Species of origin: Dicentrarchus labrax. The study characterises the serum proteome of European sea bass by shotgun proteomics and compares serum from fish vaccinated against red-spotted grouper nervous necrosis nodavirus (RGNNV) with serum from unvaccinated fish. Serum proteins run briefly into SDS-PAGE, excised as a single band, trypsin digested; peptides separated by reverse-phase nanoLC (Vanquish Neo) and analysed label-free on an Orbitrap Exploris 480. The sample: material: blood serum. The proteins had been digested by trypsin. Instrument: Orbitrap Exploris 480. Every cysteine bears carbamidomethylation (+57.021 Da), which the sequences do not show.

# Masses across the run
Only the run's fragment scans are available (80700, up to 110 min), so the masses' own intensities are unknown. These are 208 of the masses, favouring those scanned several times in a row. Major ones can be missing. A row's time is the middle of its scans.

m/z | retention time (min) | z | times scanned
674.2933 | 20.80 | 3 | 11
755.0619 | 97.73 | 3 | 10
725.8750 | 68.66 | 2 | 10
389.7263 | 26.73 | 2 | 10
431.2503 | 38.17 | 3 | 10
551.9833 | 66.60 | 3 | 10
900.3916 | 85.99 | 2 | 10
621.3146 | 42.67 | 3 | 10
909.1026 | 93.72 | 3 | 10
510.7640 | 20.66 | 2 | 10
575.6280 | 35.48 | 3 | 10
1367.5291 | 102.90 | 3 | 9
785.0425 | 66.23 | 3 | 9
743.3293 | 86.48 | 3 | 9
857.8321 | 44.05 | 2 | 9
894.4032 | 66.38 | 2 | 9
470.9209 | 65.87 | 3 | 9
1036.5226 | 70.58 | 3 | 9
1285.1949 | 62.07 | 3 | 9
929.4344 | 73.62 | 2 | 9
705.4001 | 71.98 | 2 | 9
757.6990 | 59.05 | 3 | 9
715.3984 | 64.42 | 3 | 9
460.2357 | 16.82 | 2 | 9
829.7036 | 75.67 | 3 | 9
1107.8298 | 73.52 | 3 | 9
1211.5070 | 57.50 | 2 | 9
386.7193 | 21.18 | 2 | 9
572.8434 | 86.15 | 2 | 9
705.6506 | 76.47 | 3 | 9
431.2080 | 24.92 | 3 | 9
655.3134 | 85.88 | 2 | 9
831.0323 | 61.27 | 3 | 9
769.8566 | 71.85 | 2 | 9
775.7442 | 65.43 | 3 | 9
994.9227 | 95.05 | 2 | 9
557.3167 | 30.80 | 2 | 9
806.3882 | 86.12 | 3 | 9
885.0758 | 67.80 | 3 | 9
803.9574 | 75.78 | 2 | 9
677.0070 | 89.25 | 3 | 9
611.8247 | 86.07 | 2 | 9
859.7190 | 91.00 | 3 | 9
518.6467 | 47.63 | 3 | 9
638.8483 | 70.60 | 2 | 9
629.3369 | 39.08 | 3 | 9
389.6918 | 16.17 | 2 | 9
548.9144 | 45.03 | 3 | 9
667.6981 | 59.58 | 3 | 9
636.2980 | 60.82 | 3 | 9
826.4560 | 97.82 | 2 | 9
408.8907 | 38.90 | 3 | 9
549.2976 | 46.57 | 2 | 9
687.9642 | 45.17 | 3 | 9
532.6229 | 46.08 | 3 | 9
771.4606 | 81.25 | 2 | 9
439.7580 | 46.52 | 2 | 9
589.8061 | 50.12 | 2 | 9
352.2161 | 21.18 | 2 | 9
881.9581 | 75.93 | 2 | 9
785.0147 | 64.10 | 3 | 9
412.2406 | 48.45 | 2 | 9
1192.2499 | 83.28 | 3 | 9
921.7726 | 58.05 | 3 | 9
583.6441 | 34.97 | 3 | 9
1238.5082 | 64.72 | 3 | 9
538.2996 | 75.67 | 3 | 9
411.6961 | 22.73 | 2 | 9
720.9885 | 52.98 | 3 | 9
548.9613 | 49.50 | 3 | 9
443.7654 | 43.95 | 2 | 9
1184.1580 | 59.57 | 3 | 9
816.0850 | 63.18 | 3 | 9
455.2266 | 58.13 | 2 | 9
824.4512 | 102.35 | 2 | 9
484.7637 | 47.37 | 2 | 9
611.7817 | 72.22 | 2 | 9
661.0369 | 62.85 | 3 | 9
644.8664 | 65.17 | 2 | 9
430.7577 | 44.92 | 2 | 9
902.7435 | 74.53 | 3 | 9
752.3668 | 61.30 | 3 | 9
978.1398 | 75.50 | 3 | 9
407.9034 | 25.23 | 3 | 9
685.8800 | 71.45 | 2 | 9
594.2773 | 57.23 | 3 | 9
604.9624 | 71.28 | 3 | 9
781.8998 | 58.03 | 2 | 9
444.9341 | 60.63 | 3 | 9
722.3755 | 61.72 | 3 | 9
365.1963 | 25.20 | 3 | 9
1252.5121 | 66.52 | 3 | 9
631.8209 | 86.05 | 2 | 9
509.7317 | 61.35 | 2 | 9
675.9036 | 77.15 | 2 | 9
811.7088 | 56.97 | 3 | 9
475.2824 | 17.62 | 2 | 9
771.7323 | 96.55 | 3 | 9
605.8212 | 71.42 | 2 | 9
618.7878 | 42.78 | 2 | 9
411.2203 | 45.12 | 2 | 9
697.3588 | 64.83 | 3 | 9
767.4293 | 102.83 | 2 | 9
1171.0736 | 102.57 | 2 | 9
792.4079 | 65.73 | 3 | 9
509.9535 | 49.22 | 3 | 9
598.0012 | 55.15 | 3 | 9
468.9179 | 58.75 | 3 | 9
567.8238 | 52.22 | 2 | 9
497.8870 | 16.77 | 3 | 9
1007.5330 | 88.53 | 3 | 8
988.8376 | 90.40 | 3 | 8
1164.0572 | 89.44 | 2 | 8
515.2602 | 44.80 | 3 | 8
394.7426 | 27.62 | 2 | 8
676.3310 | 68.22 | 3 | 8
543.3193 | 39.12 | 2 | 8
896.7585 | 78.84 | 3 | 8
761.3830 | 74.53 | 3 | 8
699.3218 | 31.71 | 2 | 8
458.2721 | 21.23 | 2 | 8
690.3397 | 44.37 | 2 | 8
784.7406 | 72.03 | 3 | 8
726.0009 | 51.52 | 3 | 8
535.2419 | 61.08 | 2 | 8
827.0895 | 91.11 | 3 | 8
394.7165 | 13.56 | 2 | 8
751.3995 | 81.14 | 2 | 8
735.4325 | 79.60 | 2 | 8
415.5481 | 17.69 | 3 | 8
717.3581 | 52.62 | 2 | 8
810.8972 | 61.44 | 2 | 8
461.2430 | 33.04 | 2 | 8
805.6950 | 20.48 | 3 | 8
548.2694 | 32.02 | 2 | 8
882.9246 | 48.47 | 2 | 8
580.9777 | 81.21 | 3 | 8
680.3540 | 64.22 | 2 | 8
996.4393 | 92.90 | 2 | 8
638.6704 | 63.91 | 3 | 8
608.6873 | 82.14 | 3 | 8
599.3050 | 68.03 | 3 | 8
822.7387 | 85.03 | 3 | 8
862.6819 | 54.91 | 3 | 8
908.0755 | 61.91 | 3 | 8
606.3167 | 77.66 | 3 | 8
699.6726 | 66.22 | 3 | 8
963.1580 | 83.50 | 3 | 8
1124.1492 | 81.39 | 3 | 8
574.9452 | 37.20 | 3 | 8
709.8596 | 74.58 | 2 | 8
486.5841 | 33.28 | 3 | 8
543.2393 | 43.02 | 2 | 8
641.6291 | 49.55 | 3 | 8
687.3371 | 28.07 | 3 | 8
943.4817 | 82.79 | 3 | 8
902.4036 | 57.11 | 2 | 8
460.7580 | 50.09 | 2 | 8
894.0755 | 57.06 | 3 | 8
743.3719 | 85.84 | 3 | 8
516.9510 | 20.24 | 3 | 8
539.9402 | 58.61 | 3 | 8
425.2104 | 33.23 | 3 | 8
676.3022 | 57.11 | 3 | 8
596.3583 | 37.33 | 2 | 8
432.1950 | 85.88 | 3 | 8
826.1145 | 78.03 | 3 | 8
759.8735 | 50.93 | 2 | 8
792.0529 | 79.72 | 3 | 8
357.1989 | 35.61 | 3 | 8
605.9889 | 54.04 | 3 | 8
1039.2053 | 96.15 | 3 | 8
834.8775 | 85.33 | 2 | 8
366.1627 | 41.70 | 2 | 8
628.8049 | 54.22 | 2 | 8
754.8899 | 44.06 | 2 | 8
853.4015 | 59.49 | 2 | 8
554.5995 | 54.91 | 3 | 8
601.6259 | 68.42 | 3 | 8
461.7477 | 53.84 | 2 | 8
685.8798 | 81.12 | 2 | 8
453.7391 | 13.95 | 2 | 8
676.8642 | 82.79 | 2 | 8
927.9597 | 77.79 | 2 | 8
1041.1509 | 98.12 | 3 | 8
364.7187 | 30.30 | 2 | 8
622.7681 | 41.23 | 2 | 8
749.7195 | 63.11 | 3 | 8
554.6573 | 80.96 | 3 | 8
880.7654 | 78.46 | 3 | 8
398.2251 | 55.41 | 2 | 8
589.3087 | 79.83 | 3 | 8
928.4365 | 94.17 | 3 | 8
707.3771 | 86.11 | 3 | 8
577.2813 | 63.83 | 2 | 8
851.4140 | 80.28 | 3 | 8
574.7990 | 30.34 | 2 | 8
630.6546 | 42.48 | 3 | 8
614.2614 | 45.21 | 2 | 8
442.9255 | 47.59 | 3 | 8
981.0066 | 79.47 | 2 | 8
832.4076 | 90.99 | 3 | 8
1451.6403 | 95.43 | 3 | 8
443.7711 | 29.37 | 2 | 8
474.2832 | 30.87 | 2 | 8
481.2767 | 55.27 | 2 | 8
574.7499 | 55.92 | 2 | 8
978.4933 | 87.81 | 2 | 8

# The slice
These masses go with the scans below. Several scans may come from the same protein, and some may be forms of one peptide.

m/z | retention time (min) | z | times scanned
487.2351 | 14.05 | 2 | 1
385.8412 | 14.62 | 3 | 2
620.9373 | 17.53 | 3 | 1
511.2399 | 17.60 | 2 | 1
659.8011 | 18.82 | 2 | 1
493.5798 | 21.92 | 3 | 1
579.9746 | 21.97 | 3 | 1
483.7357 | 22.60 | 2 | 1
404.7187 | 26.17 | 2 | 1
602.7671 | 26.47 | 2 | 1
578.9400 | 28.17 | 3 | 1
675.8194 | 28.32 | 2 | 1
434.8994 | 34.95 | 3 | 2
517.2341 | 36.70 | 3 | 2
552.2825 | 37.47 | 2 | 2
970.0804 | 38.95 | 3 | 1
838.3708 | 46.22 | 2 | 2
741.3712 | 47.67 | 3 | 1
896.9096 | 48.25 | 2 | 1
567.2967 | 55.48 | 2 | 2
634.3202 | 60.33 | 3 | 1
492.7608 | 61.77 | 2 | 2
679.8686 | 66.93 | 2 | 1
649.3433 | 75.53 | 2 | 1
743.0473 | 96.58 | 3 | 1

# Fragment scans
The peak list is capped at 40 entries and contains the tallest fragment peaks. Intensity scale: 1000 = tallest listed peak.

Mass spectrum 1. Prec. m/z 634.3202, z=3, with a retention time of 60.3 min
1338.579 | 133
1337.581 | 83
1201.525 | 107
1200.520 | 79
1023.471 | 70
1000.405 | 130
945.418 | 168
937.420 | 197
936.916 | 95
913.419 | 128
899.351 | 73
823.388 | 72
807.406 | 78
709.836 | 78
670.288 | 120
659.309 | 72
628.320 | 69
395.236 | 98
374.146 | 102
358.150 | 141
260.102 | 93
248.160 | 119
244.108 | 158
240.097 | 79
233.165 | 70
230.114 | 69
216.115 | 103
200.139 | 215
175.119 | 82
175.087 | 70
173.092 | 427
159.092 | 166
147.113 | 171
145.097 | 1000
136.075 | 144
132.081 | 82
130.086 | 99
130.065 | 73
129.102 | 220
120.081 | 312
Fragment annotation: imm. F = 120.08 | y1-H2O+ = 129.10 | y1-NH3+ = 130.09 | y1+ = 147.11 | b2-NH3+ = 240.10 | precursor-H2O+++ = 628.32 | y11++ = 659.31 | y12++ = 709.84 | y7+ = 807.41 | y9+ = 1023.47
Possible peptides:
1. QQLLTFFSEGKSECVK - fairly confident
From: A disintegrin and metalloproteinase with thrombospondin motifs 13 (adamts13, A0A8C4IU10)

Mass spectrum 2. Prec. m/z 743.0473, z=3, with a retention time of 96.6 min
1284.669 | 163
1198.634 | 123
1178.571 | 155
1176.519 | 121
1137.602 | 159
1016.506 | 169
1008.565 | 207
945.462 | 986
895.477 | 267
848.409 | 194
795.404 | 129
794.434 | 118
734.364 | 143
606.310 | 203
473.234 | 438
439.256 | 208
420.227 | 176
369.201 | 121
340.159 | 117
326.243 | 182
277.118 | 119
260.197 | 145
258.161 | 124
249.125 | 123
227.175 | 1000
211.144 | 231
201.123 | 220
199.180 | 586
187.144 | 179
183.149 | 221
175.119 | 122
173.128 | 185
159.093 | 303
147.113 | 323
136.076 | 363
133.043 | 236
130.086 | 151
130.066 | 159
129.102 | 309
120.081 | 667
Fragment annotation: y1-H2O+ = 129.10 | y1-NH3+ = 130.09 | imm. C(cam) = 133.04 | y1+ = 147.11 | imm. W = 159.09 | int. PL-CO = 183.15 | a2+ = 199.18 | int. PL = 211.14 | b2+ = 227.18 | y2+ = 260.20 | b3+ = 326.24 | int. PNQ = 340.16 | y3+ = 420.23 | int. PLLD = 439.26 | y7++ = 473.23 | y4+ = 606.31 | y5+ = 734.36 | y6+ = 848.41 | y7+ = 945.46 | y8+ = 1016.51 | y9+ = 1176.52
Possible peptides:
1. LLVPLLDGTECAPNQWCLK - confident
From: A disintegrin and metalloproteinase with thrombospondin motifs 13 (adamts13, A0A8C4IU10)
Probably mixed in: VTFELTYEELLK [z=2] - b2+ = 201.12 | y6+ = 794.43 | y7+ = 895.48 | y8+ = 1008.57 | y9+ = 1137.60 | y10+ = 1284.67

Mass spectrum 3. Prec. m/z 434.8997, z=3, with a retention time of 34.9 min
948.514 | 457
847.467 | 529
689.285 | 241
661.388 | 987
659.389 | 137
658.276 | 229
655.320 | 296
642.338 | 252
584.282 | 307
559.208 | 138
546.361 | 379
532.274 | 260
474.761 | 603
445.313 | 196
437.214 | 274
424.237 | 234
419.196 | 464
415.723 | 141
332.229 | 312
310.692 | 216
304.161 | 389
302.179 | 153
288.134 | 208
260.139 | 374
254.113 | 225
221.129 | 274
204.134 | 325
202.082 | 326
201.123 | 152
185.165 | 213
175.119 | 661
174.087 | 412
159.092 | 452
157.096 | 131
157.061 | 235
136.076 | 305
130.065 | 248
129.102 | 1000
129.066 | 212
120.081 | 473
Fragment annotation: imm. F = 120.08 | b2++ = 129.10 | imm. Y = 136.08 | y1+ = 175.12 | y3+ = 437.21 | b4-NH3+ = 532.27 | y4+ = 584.28 | y5+ = 655.32
Possible peptides:
1. KKEYVAFFDR - fairly confident
From: A disintegrin and metalloproteinase with thrombospondin motifs 13 (adamts13, A0A8C4IU10)
Probably mixed in: NSGVTWDTLKGK [z=3] - b2+ = 202.08 | y2+ = 204.13 | y3+ = 332.23 | y4+ = 445.31 | y5+ = 546.36 | y6+ = 661.39 | y7+ = 847.47 | y8+ = 948.51

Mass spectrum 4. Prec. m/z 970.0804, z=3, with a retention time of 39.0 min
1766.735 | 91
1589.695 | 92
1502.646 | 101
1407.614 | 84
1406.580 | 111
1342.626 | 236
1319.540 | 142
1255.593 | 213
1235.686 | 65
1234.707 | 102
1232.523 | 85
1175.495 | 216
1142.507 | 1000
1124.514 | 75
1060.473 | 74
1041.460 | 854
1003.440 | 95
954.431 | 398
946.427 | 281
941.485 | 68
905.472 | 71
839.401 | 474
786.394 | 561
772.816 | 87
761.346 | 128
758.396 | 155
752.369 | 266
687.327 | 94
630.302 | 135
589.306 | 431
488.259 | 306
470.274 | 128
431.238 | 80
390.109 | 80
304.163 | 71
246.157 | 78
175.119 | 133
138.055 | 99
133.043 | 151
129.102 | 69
Fragment annotation: imm. C(cam) = 133.04 | y1+ = 175.12 | y2+ = 246.16 | int. CGGD = 390.11 | y4+ = 431.24 | b4+ = 470.27 | y5+ = 488.26 | y6+ = 589.31 | b5+ = 630.30 | b6+ = 687.33 | y7+ = 752.37 | a7+ = 758.40 | b7+ = 786.39 | y8+ = 839.40 | b8+ = 946.43 | y9+ = 954.43 | b9+ = 1003.44 | y10+ = 1041.46 | b10+ = 1060.47 | y11+ = 1142.51 | b11+ = 1175.50 | b12+ = 1232.52 | y12+ = 1255.59 | b13+ = 1319.54 | y13+ = 1342.63 | b14+ = 1406.58 | y14+ = 1502.65 | y15+ = 1589.70 | b17+ = 1766.74
Possible peptides:
1. VRDVCGVCGGDGSSCSLTSDSYTGGQAR - confident
From: A disintegrin and metalloproteinase with thrombospondin motifs 13 (adamts13, A0A8C4IU10)

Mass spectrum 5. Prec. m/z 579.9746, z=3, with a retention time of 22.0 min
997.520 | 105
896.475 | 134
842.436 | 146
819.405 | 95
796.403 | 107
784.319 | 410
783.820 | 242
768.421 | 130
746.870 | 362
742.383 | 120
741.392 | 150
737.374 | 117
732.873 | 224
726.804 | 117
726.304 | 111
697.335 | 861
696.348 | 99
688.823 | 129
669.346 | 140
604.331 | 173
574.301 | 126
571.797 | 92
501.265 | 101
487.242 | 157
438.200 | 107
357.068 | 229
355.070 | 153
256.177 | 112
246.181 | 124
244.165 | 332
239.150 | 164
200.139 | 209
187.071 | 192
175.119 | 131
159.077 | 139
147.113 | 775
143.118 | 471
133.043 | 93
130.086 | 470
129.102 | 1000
Fragment annotation: y1-H2O+ = 129.10 | y1-NH3+ = 130.09 | imm. C(cam) = 133.04 | y1+ = 147.11 | b2-NH3+ = 239.15 | y2+ = 246.18 | b2+ = 256.18 | precursor-NH3+++ = 574.30 | y6+ = 604.33 | b6+ = 669.35 | b13-NH3++ = 688.82 | b13++ = 697.34 | y14-H2O++ = 732.87 | y7+ = 741.39 | b14++ = 746.87 | b7+ = 768.42 | b15++ = 796.40 | y8+ = 842.44 | b8+ = 896.48 | b9+ = 997.52
Possible peptides:
1. VRPVGCVQTHGSDVVK - confident
From: A disintegrin and metalloproteinase with thrombospondin motifs 13 (adamts13, A0A8C4IU10)

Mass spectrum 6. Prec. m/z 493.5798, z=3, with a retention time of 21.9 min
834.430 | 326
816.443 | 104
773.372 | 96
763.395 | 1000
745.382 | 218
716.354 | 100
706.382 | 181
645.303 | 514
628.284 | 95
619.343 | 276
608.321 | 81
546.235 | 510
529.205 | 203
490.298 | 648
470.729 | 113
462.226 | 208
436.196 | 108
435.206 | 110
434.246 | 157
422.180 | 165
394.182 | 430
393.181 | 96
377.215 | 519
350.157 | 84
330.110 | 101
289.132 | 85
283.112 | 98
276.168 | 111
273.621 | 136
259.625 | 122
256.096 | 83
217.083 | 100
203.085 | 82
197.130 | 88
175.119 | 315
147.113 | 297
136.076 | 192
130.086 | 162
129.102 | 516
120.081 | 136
Fragment annotation: y1+ = 175.12 | int. SE = 217.08 | b4++ = 273.62 | y2+ = 276.17 | b2+ = 289.13 | b6-NH3++ = 350.16 | y3+ = 377.22 | y4+ = 490.30 | b4-NH3+ = 529.21 | b4+ = 546.24 | y5+ = 619.34 | b5-NH3+ = 628.28 | b5+ = 645.30 | y6+ = 706.38 | y7-H2O+ = 745.38 | y7+ = 763.40 | b7+ = 773.37 | y8+ = 834.43
Possible peptides:
1. KCEQVAGSELTTR - confident
From: A disintegrin and metalloproteinase with thrombospondin motifs 13 (adamts13, A0A8C4IU10)

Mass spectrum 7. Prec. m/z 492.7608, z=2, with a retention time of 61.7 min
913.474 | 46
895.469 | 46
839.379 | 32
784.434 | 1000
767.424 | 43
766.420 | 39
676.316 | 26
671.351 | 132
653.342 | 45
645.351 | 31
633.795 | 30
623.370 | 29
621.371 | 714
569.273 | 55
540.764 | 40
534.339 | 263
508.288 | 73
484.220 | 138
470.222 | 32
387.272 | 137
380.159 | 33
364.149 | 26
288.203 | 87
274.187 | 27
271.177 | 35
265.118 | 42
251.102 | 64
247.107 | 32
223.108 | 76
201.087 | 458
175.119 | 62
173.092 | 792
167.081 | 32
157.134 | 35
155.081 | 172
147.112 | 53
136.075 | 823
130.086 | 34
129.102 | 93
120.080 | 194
Fragment annotation: imm. F = 120.08 | imm. Y = 136.08 | a2+ = 173.09 | b2+ = 201.09 | int. YS-CO = 223.11 | int. YS = 251.10 | y2-NH3+ = 271.18 | y2+ = 288.20 | b3+ = 364.15 | y3+ = 387.27 | y4+ = 534.34 | y5+ = 621.37 | y6-H2O+ = 766.42 | y6+ = 784.43 | y7-H2O+ = 895.47 | y7+ = 913.47
Possible peptides:
1. AEYSFVRL - confident
From: A disintegrin and metalloproteinase with thrombospondin motifs 13 (adamts13, A0A8C4IU10)

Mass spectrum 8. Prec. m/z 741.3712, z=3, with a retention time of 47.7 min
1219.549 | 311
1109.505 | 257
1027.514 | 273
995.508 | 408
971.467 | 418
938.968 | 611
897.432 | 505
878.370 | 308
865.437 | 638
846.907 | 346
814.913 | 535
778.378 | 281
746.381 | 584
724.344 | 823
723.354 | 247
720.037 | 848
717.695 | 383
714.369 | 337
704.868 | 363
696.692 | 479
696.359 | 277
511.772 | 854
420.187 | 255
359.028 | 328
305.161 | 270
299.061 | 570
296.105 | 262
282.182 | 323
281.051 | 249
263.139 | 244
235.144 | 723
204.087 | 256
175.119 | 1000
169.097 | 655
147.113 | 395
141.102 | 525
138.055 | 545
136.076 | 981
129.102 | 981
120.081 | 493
Fragment annotation: imm. F = 120.08 | imm. Y = 136.08 | a2+ = 141.10 | b2+ = 169.10 | y1+ = 175.12 | b3+ = 282.18 | y9++ = 511.77 | y13-NH3++ = 696.36 | y13++ = 704.87 | y19+++ = 717.70 | precursor-CH4SO+++ = 720.04 | y14-CH4SO++ = 746.38 | y14++ = 778.38 | y15-CH4SO++ = 814.91 | y15++ = 846.91 | y16-CH4SO++ = 865.44 | y16++ = 897.43 | y18-CH4SO++ = 995.51 | y18++ = 1027.51
Possible peptides:
1. APLFTHM(ox)AVTDGDRYIVSGR - fairly confident
From: A disintegrin and metalloproteinase with thrombospondin motifs 13 (adamts13, A0A8C4IU10)

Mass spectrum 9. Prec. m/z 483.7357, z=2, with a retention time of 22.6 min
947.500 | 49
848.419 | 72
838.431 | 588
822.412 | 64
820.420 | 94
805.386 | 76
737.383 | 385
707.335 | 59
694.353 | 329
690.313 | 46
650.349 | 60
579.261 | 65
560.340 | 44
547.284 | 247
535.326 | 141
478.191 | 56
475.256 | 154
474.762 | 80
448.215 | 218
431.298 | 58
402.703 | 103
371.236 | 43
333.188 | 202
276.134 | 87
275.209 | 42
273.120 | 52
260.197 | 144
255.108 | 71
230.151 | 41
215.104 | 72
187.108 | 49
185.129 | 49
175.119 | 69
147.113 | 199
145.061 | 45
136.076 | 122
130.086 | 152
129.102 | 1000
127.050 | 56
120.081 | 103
Fragment annotation: imm. F = 120.08 | b2-H2O+ = 127.05 | b2+ = 145.06 | y1+ = 175.12 | b3-H2O+ = 255.11 | b3+ = 273.12 | y3+ = 333.19 | y7-H2O++ = 402.70 | y4+ = 448.22 | y5+ = 547.28 | y6+ = 694.35 | y7-NH3+ = 805.39 | y7+ = 822.41
Possible peptides:
1. GSQFVDGTR - confident
From: A disintegrin and metalloproteinase with thrombospondin motifs 13 (adamts13, A0A8C4IU10)
Probably mixed in: KTSDFQLK [z=2] - y1+ = 147.11 | b2+ = 230.15 | y2+ = 260.20 | y4+ = 535.33 | y5+ = 650.35 | b6+ = 707.34 | y6+ = 737.38 | b7+ = 820.42 | y7+ = 838.43

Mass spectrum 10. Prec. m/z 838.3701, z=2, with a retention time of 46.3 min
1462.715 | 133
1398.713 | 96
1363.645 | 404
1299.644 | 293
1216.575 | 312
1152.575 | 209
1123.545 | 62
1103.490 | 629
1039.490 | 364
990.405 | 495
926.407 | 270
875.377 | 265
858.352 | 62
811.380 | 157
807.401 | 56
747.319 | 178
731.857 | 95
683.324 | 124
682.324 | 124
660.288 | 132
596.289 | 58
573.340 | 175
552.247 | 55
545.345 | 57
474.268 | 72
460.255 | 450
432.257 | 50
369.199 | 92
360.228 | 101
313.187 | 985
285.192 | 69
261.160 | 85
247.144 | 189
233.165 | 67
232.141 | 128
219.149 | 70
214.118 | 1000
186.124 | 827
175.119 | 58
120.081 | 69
Fragment annotation: imm. F = 120.08 | y1+ = 175.12 | y10+ = 1123.55
Possible peptides:
1. YTCQSDGENFIVSR - tentative
From: A disintegrin and metalloproteinase with thrombospondin motifs 13 (adamts13, A0A8C4IU10), if the peptide is right

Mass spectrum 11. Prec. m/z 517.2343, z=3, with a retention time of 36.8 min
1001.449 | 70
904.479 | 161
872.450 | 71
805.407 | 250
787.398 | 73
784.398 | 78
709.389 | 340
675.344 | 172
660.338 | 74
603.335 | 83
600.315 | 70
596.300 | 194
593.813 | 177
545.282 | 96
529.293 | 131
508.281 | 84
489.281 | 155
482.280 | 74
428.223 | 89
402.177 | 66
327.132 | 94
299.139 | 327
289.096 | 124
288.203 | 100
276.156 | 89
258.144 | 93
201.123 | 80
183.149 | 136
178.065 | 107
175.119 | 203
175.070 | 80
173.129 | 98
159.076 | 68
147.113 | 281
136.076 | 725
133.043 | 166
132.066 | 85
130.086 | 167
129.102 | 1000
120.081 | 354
Fragment annotation: imm. F = 120.08 | y1-H2O+ = 129.10 | y1-NH3+ = 130.09 | a1+ = 133.04 | y1+ = 147.11 | b2+ = 289.10 | b3+ = 402.18 | y4+ = 428.22 | y8+ = 784.40 | y10+ = 1001.45
Possible peptides:
1. CQLFGCDGALHSGK - fairly confident
From: A disintegrin and metalloproteinase with thrombospondin motifs 13 (adamts13, A0A8C4IU10)

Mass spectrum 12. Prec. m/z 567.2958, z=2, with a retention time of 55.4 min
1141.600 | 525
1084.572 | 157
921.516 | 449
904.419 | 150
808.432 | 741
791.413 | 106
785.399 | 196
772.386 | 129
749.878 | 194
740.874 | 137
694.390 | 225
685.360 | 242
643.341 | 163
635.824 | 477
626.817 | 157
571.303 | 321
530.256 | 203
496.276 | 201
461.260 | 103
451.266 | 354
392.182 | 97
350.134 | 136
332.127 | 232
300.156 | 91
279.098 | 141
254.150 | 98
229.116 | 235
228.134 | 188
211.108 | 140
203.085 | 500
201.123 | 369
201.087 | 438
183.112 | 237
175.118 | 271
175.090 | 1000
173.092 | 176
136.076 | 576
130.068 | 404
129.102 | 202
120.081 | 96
Fragment annotation: y1-H2O+ = 129.10 | imm. Y = 136.08 | b2+ = 279.10 | b3+ = 392.18 | y5+ = 530.26 | y6+ = 643.34
Possible peptides:
1. YDLVLPDGNK - fairly confident
From: A disintegrin and metalloproteinase with thrombospondin motifs 13 (adamts13, A0A8C4IU10)
Probably mixed in: MAEVEGYINKDYLR [z=3] - y1+ = 175.12 | b2+ = 203.09 | b3+ = 332.13 | y3+ = 451.27 | y5+ = 694.39 | y6+ = 808.43 | y7+ = 921.52 | y8+ = 1084.57 | y9+ = 1141.60

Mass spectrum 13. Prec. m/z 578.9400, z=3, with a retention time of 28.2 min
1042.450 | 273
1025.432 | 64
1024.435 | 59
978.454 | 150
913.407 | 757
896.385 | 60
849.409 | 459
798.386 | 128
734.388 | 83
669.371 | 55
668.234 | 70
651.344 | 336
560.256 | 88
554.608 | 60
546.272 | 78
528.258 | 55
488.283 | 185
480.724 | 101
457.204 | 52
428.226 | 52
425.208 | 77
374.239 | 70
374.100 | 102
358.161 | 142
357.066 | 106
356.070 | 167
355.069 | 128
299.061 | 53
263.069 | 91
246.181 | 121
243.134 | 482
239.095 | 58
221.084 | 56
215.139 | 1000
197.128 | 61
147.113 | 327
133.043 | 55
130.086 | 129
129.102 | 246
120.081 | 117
Fragment annotation: imm. F = 120.08 | y1-H2O+ = 129.10 | y1-NH3+ = 130.09 | imm. C(cam) = 133.04 | y1+ = 147.11 | y4+ = 428.23 | y7-H2O+ = 651.34 | y7+ = 669.37
Possible peptides:
1. GKCQLFGCDGALHSGK - tentative
From: A disintegrin and metalloproteinase with thrombospondin motifs 13 (adamts13, A0A8C4IU10), if the peptide is right
Probably mixed in: LEDM(ox)YNQVK [z=2] - b2+ = 243.13 | y2+ = 246.18 | b3+ = 358.16 | y3+ = 374.24 | y4+ = 488.28 | y6+ = 798.39 | y7+ = 913.41 | y8+ = 1042.45

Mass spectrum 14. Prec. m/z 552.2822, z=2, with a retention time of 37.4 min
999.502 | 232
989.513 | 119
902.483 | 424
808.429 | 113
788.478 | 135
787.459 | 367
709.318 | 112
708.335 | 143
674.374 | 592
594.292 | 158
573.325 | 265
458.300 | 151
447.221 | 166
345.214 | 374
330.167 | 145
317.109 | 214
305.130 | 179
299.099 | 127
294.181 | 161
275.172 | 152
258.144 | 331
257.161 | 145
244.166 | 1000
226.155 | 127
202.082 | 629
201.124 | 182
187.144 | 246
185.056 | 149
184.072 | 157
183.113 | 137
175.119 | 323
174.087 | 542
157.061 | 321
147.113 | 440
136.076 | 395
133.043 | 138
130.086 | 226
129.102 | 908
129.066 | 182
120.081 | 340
Fragment annotation: y1-H2O+ = 129.10 | y1-NH3+ = 130.09 | y1+ = 147.11 | a2+ = 174.09 | b2-H2O+ = 184.07 | b2-NH3+ = 185.06 | b2+ = 202.08 | y2-H2O+ = 226.16 | y2+ = 244.17 | b3-H2O+ = 299.10 | b3+ = 317.11 | int. DLT = 330.17 | y3+ = 345.21 | y4+ = 458.30 | y5+ = 573.33 | y6+ = 674.37 | y7+ = 787.46 | y8+ = 902.48 | y9+ = 989.51
Possible peptides:
1. NSDLTDITPK - confident
From: A disintegrin and metalloproteinase with thrombospondin motifs 13 (adamts13, A0A8C4IU10)

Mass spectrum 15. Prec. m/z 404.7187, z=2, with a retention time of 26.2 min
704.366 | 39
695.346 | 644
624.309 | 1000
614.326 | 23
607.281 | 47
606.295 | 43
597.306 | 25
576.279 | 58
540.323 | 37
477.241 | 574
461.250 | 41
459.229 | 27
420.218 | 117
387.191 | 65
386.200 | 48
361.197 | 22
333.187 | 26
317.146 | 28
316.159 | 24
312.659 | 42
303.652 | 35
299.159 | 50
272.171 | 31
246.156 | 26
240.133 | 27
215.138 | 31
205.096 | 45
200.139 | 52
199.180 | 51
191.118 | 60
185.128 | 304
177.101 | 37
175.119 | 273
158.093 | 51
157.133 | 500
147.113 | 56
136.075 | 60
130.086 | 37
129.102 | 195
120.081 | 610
Fragment annotation: imm. F = 120.08 | a2+ = 157.13 | y1-NH3+ = 158.09 | y1+ = 175.12 | int. FG-CO = 177.10 | b2+ = 185.13 | int. FG = 205.10 | y2+ = 246.16 | y6-H2O++ = 303.65 | y6++ = 312.66 | y3-NH3+ = 316.16 | y3+ = 333.19 | y4+ = 420.22 | y5-H2O+ = 459.23 | y5+ = 477.24 | y6-H2O+ = 606.30 | y6-NH3+ = 607.28 | y6+ = 624.31 | y7+ = 695.35
Possible peptides:
1. IAFGSSAR - confident
From: A disintegrin and metalloproteinase with thrombospondin motifs 13 (adamts13, A0A8C4IU10)

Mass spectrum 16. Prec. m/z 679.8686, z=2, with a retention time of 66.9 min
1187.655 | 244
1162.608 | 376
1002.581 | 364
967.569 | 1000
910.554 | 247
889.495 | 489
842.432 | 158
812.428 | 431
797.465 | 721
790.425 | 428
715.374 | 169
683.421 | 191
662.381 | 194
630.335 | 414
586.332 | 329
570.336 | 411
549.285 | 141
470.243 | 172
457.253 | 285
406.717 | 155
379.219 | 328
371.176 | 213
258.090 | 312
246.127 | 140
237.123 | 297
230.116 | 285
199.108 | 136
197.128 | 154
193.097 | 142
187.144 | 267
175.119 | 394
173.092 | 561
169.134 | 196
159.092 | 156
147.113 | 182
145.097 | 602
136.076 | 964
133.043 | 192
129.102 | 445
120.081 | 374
Fragment annotation: imm. C(cam) = 133.04 | a2+ = 169.13 | y1+ = 175.12 | b2+ = 197.13 | int. PCL = 371.18 | b4+ = 470.24 | y4+ = 549.29 | y10++ = 630.34 | y6+ = 790.43 | y7+ = 889.50 | y8+ = 1002.58 | y9+ = 1162.61
Possible peptides:
1. VPCLVQICTLR - confident
From: A disintegrin and metalloproteinase with thrombospondin motifs 13 (adamts13, A0A8C4IU10)
Probably mixed in: TAGYGINILGAGPR [z=2] - b2+ = 173.09 | y5+ = 457.25 | y6+ = 570.34 | y7+ = 683.42 | y8+ = 797.47 | y9+ = 910.55 | y10+ = 967.57 | y12+ = 1187.66

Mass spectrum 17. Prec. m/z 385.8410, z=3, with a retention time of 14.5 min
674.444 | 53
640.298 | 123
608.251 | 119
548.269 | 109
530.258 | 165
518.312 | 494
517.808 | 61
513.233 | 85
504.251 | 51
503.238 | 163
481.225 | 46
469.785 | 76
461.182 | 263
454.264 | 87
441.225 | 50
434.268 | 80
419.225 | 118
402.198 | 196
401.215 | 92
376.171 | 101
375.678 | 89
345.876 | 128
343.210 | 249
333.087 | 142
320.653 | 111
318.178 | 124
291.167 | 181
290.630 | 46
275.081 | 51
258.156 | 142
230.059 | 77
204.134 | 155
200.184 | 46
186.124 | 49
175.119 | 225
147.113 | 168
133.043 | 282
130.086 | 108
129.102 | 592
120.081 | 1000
Fragment annotation: a1+ = 133.04 | y1+ = 175.12 | b2+ = 275.08 | y5++ = 320.65 | y3+ = 343.21 | y6-NH3++ = 376.17 | y7++ = 441.23 | y4+ = 503.24 | y5+ = 640.30
Possible peptides:
1. CNLQHCPAR - fairly confident
From: A disintegrin and metalloproteinase with thrombospondin motifs 13 (adamts13, A0A8C4IU10)

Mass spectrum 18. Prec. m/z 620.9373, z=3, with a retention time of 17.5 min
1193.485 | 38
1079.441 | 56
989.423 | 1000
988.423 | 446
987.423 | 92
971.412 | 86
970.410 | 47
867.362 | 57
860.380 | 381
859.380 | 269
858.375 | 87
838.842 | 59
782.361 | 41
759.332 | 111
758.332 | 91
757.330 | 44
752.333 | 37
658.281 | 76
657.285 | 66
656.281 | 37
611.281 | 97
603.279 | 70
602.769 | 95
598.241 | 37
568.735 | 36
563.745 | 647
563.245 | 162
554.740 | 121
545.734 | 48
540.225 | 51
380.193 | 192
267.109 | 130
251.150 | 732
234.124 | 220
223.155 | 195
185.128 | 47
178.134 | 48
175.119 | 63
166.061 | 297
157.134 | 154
Fragment annotation: a2+ = 157.13 | y1+ = 175.12 | b2+ = 185.13 | y9++ = 540.23 | y6+ = 752.33 | b7+ = 782.36 | y14++ = 838.84 | y7+ = 867.36 | y9+ = 1079.44 | y10+ = 1193.49
Possible peptides:
1. ALSCHVNPDDDSSCKR - fairly confident
From: A disintegrin and metalloproteinase with thrombospondin motifs 13 (adamts13, A0A8C4IU10)

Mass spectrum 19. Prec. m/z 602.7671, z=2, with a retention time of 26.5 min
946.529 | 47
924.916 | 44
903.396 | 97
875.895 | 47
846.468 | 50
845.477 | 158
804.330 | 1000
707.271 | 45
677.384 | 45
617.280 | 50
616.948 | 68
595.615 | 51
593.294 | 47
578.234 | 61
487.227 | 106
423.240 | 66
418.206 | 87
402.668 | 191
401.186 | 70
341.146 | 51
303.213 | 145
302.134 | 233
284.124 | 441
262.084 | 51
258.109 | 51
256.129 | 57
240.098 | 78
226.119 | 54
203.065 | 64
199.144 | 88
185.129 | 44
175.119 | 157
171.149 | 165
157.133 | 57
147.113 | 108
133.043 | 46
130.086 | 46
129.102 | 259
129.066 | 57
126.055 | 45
Fragment annotation: imm. C(cam) = 133.04 | int. VV-CO = 171.15 | y1+ = 175.12 | int. VV = 199.14 | b2+ = 203.07 | b3-H2O+ = 284.12 | b3+ = 302.13 | y6++ = 402.67 | y4+ = 578.23 | y5+ = 707.27 | y6+ = 804.33 | y7+ = 903.40
Possible peptides:
1. DSVVPEENCR - confident
From: A disintegrin and metalloproteinase with thrombospondin motifs 13 (adamts13, A0A8C4IU10)

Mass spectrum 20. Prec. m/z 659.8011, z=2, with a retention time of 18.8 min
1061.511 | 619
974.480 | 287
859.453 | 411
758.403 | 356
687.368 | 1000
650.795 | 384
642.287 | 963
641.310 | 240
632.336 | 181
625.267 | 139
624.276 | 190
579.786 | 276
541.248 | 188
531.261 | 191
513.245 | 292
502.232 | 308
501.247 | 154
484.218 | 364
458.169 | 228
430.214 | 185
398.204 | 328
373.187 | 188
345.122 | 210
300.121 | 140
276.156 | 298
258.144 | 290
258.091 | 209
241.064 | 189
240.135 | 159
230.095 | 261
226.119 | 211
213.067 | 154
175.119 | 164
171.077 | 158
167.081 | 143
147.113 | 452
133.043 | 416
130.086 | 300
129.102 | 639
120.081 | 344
Fragment annotation: y1-H2O+ = 129.10 | y1-NH3+ = 130.09 | a1+ = 133.04 | y1+ = 147.11 | a2+ = 230.10 | b2+ = 258.09 | y2-H2O+ = 258.14 | y2+ = 276.16 | int. PSD = 300.12 | b3+ = 345.12 | y10++ = 531.26 | y11++ = 579.79 | precursor-H2O++ = 650.80 | y6+ = 687.37 | y7+ = 758.40 | y8+ = 859.45 | y9+ = 974.48 | y10+ = 1061.51
Possible peptides:
1. CPSDTAPNTVEK - confident
From: A disintegrin and metalloproteinase with thrombospondin motifs 13 (adamts13, A0A8C4IU10)

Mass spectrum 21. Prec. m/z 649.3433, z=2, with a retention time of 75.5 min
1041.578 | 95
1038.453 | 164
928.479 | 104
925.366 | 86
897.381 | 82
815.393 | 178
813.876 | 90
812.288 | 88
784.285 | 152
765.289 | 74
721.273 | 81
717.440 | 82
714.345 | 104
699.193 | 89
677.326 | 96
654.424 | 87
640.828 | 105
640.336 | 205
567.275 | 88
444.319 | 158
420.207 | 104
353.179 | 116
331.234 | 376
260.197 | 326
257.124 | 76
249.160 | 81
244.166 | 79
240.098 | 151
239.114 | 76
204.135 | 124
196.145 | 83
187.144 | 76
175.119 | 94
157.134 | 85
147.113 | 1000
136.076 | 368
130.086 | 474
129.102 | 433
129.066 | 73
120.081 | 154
Compared with scan 1, the neutral mass is about 603.27 Da lighter. Shared peaks include scan 1's y1+. Shifted by that mass: scan 1's y7+ to 204.14 (y2+ here), y9+ to 420.21 (y4+ here).
Fragment annotation: imm. F = 120.08 | y1-H2O+ = 129.10 | y1-NH3+ = 130.09 | y1+ = 147.11 | y2+ = 204.14 | b2-H2O+ = 239.11 | b2-NH3+ = 240.10 | b2+ = 257.12 | b3-NH3+ = 353.18 | y4+ = 420.21 | y5+ = 567.28 | precursor-H2O++ = 640.34 | precursor-NH3++ = 640.83 | y6+ = 714.35 | y7+ = 815.39 | y8+ = 928.48
Possible peptides:
1. QQLLTFFSEGK - confident
From: A disintegrin and metalloproteinase with thrombospondin motifs 13 (adamts13, A0A8C4IU10)

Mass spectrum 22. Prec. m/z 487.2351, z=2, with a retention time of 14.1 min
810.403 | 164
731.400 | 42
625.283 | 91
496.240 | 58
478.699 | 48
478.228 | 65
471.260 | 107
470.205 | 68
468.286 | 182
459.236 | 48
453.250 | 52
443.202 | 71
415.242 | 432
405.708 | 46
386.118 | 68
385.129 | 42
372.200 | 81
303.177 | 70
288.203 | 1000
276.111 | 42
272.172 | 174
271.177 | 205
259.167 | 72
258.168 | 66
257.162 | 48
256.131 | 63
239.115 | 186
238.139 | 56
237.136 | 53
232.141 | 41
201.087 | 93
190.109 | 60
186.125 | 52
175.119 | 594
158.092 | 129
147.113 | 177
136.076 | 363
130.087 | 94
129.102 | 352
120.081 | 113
Fragment annotation: y1-H2O+ = 129.10 | y1-NH3+ = 130.09 | imm. Y = 136.08 | y1+ = 147.11 | y7++ = 405.71 | b4+ = 478.23 | y4+ = 496.24 | y5+ = 625.28 | y7+ = 810.40
Possible peptides:
1. YGKEYGEK - confident
From: A disintegrin and metalloproteinase with thrombospondin motifs 13 (adamts13, A0A8C4IU10)

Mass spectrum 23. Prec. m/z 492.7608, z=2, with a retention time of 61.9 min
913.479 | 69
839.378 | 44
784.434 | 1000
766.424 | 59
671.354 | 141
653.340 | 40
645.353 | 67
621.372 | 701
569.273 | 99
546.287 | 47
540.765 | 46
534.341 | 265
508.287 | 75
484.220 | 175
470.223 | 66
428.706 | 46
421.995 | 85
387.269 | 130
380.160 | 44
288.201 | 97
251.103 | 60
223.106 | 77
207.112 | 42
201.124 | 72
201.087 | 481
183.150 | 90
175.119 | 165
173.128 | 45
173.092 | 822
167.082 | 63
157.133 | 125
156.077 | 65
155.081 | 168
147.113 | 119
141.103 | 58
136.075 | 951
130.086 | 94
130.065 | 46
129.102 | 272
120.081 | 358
The same precursor as scan 7 and at about the same time. Recurring here: that scan's b2+, y2+, y3+, y4+, y5+, y6+ and y7+.
Fragment annotation: imm. F = 120.08 | imm. Y = 136.08 | a2+ = 173.09 | b2+ = 201.09 | int. YS-CO = 223.11 | int. YS = 251.10 | y2+ = 288.20 | y3+ = 387.27 | y4+ = 534.34 | y5+ = 621.37 | y6-H2O+ = 766.42 | y6+ = 784.43 | y7+ = 913.48
Possible peptides:
1. AEYSFVRL - confident
From: A disintegrin and metalloproteinase with thrombospondin motifs 13 (adamts13, A0A8C4IU10)

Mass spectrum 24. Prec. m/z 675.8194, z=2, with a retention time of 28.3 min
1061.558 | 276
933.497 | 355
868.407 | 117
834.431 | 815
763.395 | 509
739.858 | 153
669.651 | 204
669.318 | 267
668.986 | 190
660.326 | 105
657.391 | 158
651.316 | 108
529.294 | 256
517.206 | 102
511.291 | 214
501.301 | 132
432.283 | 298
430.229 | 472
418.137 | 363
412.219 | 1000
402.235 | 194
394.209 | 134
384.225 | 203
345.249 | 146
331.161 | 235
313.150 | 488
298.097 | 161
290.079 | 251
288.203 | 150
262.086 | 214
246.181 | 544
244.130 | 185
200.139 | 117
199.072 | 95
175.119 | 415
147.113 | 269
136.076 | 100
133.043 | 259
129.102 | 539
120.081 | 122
Compared with scan 6, this peptide measures about 128.09 Da lighter. Shared peaks include that scan's y1+, y7+ and y8+. Shifted by that mass: that scan's b4+ to 418.14 (b3+ here), b5+ to 517.21 (b4+ here).
Fragment annotation: a1+ = 133.04 | y1+ = 175.12 | a2+ = 262.09 | b2+ = 290.08 | b3+ = 418.14 | b4+ = 517.21 | y7+ = 763.40 | y8+ = 834.43 | y9+ = 933.50 | y10+ = 1061.56
Possible peptides:
1. CEQVAGSELTTR - fairly confident
From: A disintegrin and metalloproteinase with thrombospondin motifs 13 (adamts13, A0A8C4IU10)

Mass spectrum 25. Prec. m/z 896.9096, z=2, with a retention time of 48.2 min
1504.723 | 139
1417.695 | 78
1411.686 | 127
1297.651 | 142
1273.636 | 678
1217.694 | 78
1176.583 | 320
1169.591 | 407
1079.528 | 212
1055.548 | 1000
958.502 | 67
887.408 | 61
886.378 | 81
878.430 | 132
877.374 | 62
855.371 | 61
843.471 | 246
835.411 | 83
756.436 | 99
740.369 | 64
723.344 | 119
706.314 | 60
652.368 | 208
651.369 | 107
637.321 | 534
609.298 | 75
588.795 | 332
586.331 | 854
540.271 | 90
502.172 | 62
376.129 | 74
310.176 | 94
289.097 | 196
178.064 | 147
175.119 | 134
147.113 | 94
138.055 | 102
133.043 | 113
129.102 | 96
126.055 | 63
Fragment annotation: a1+ = 133.04 | y1+ = 175.12 | b2+ = 289.10 | b3+ = 376.13 | b5-H2O+ = 502.17 | y10++ = 540.27 | y11++ = 588.80 | y12++ = 637.32 | y8+ = 835.41 | y10+ = 1079.53 | y11+ = 1176.58 | y12+ = 1273.64 | y14+ = 1417.70 | y15+ = 1504.72
Possible peptides:
1. CQSGSPPPFGSTAACLR - fairly confident
From: A disintegrin and metalloproteinase with thrombospondin motifs 13 (adamts13, A0A8C4IU10)

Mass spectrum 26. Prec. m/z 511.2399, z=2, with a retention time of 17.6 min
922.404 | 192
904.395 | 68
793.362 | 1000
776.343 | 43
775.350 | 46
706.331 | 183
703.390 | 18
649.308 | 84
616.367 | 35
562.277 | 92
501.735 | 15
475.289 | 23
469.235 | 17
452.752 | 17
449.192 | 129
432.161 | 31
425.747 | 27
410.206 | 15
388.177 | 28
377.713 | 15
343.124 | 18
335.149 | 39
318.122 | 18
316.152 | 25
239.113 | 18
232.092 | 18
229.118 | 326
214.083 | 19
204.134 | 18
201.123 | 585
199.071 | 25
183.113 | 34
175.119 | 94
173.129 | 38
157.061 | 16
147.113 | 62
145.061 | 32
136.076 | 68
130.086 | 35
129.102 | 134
Fragment annotation: int. SG = 145.06 | y1+ = 175.12 | a2+ = 201.12 | int. SGS-H2O = 214.08 | b2+ = 229.12 | int. SGS = 232.09 | b3+ = 316.15 | y2-NH3+ = 318.12 | y2+ = 335.15 | y7-H2O++ = 388.18 | y3-NH3+ = 432.16 | y3+ = 449.19 | y4+ = 562.28 | y5+ = 649.31 | y6+ = 706.33 | y7-H2O+ = 775.35 | y7+ = 793.36 | y8-H2O+ = 904.40 | y8+ = 922.40
Possible peptides:
1. VESGSLNCR - confident
From: A disintegrin and metalloproteinase with thrombospondin motifs 13 (adamts13, A0A8C4IU10)

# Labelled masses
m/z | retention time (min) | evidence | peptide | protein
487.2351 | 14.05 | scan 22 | YGKEYGEK | adamts13
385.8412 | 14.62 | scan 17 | CNLQHCPAR | adamts13
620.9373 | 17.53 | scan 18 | ALSCHVNPDDDSSCKR | adamts13
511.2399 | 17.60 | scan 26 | VESGSLNCR | adamts13
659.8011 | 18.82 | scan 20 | CPSDTAPNTVEK | adamts13
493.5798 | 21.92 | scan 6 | KCEQVAGSELTTR | adamts13
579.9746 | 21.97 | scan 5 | VRPVGCVQTHGSDVVK | adamts13
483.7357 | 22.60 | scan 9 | GSQFVDGTR | adamts13
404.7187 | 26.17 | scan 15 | IAFGSSAR | adamts13
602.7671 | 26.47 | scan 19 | DSVVPEENCR | adamts13
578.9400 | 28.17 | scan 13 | GKCQLFGCDGALHSGK (uncertain) | adamts13, if the peptide is right
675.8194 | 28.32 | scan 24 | CEQVAGSELTTR | adamts13
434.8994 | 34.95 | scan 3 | KKEYVAFFDR | adamts13
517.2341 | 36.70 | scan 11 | CQLFGCDGALHSGK | adamts13
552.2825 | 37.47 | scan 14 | NSDLTDITPK | adamts13
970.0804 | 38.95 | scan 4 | VRDVCGVCGGDGSSCSLTSDSYTGGQAR | adamts13
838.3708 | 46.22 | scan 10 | YTCQSDGENFIVSR (uncertain) | adamts13, if the peptide is right
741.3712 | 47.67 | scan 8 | APLFTHM(ox)AVTDGDRYIVSGR | adamts13
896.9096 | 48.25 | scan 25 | CQSGSPPPFGSTAACLR | adamts13
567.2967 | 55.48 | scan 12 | YDLVLPDGNK | adamts13
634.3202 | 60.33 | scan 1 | QQLLTFFSEGKSECVK | adamts13
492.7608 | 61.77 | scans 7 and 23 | AEYSFVRL | adamts13
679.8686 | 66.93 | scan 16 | VPCLVQICTLR | adamts13
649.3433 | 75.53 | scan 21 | QQLLTFFSEGK | adamts13
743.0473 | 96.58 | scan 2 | LLVPLLDGTECAPNQWCLK | adamts13

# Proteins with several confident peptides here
- Scans 1, 2, 3, 4, 5, 6, 7, 8, 9, 11, 12, 14, 15, 16, 17, 18, 19, 20, 21, 22, 23, 24, 25 and 26: 23 peptides of A disintegrin and metalloproteinase with thrombospondin motifs 13 (adamts13, A0A8C4IU10). These scans cover residues 164-173, 250-265, 291-298, 312-346, 477-502, 505-546, 567-586, 639-646, 661-670, 749-764, 770-790, 1025-1034, 1043-1053, 1195-1213, 1219-1231 and 1367-1374 of its 1374 residues. Scans 10 and 13 may belong here too.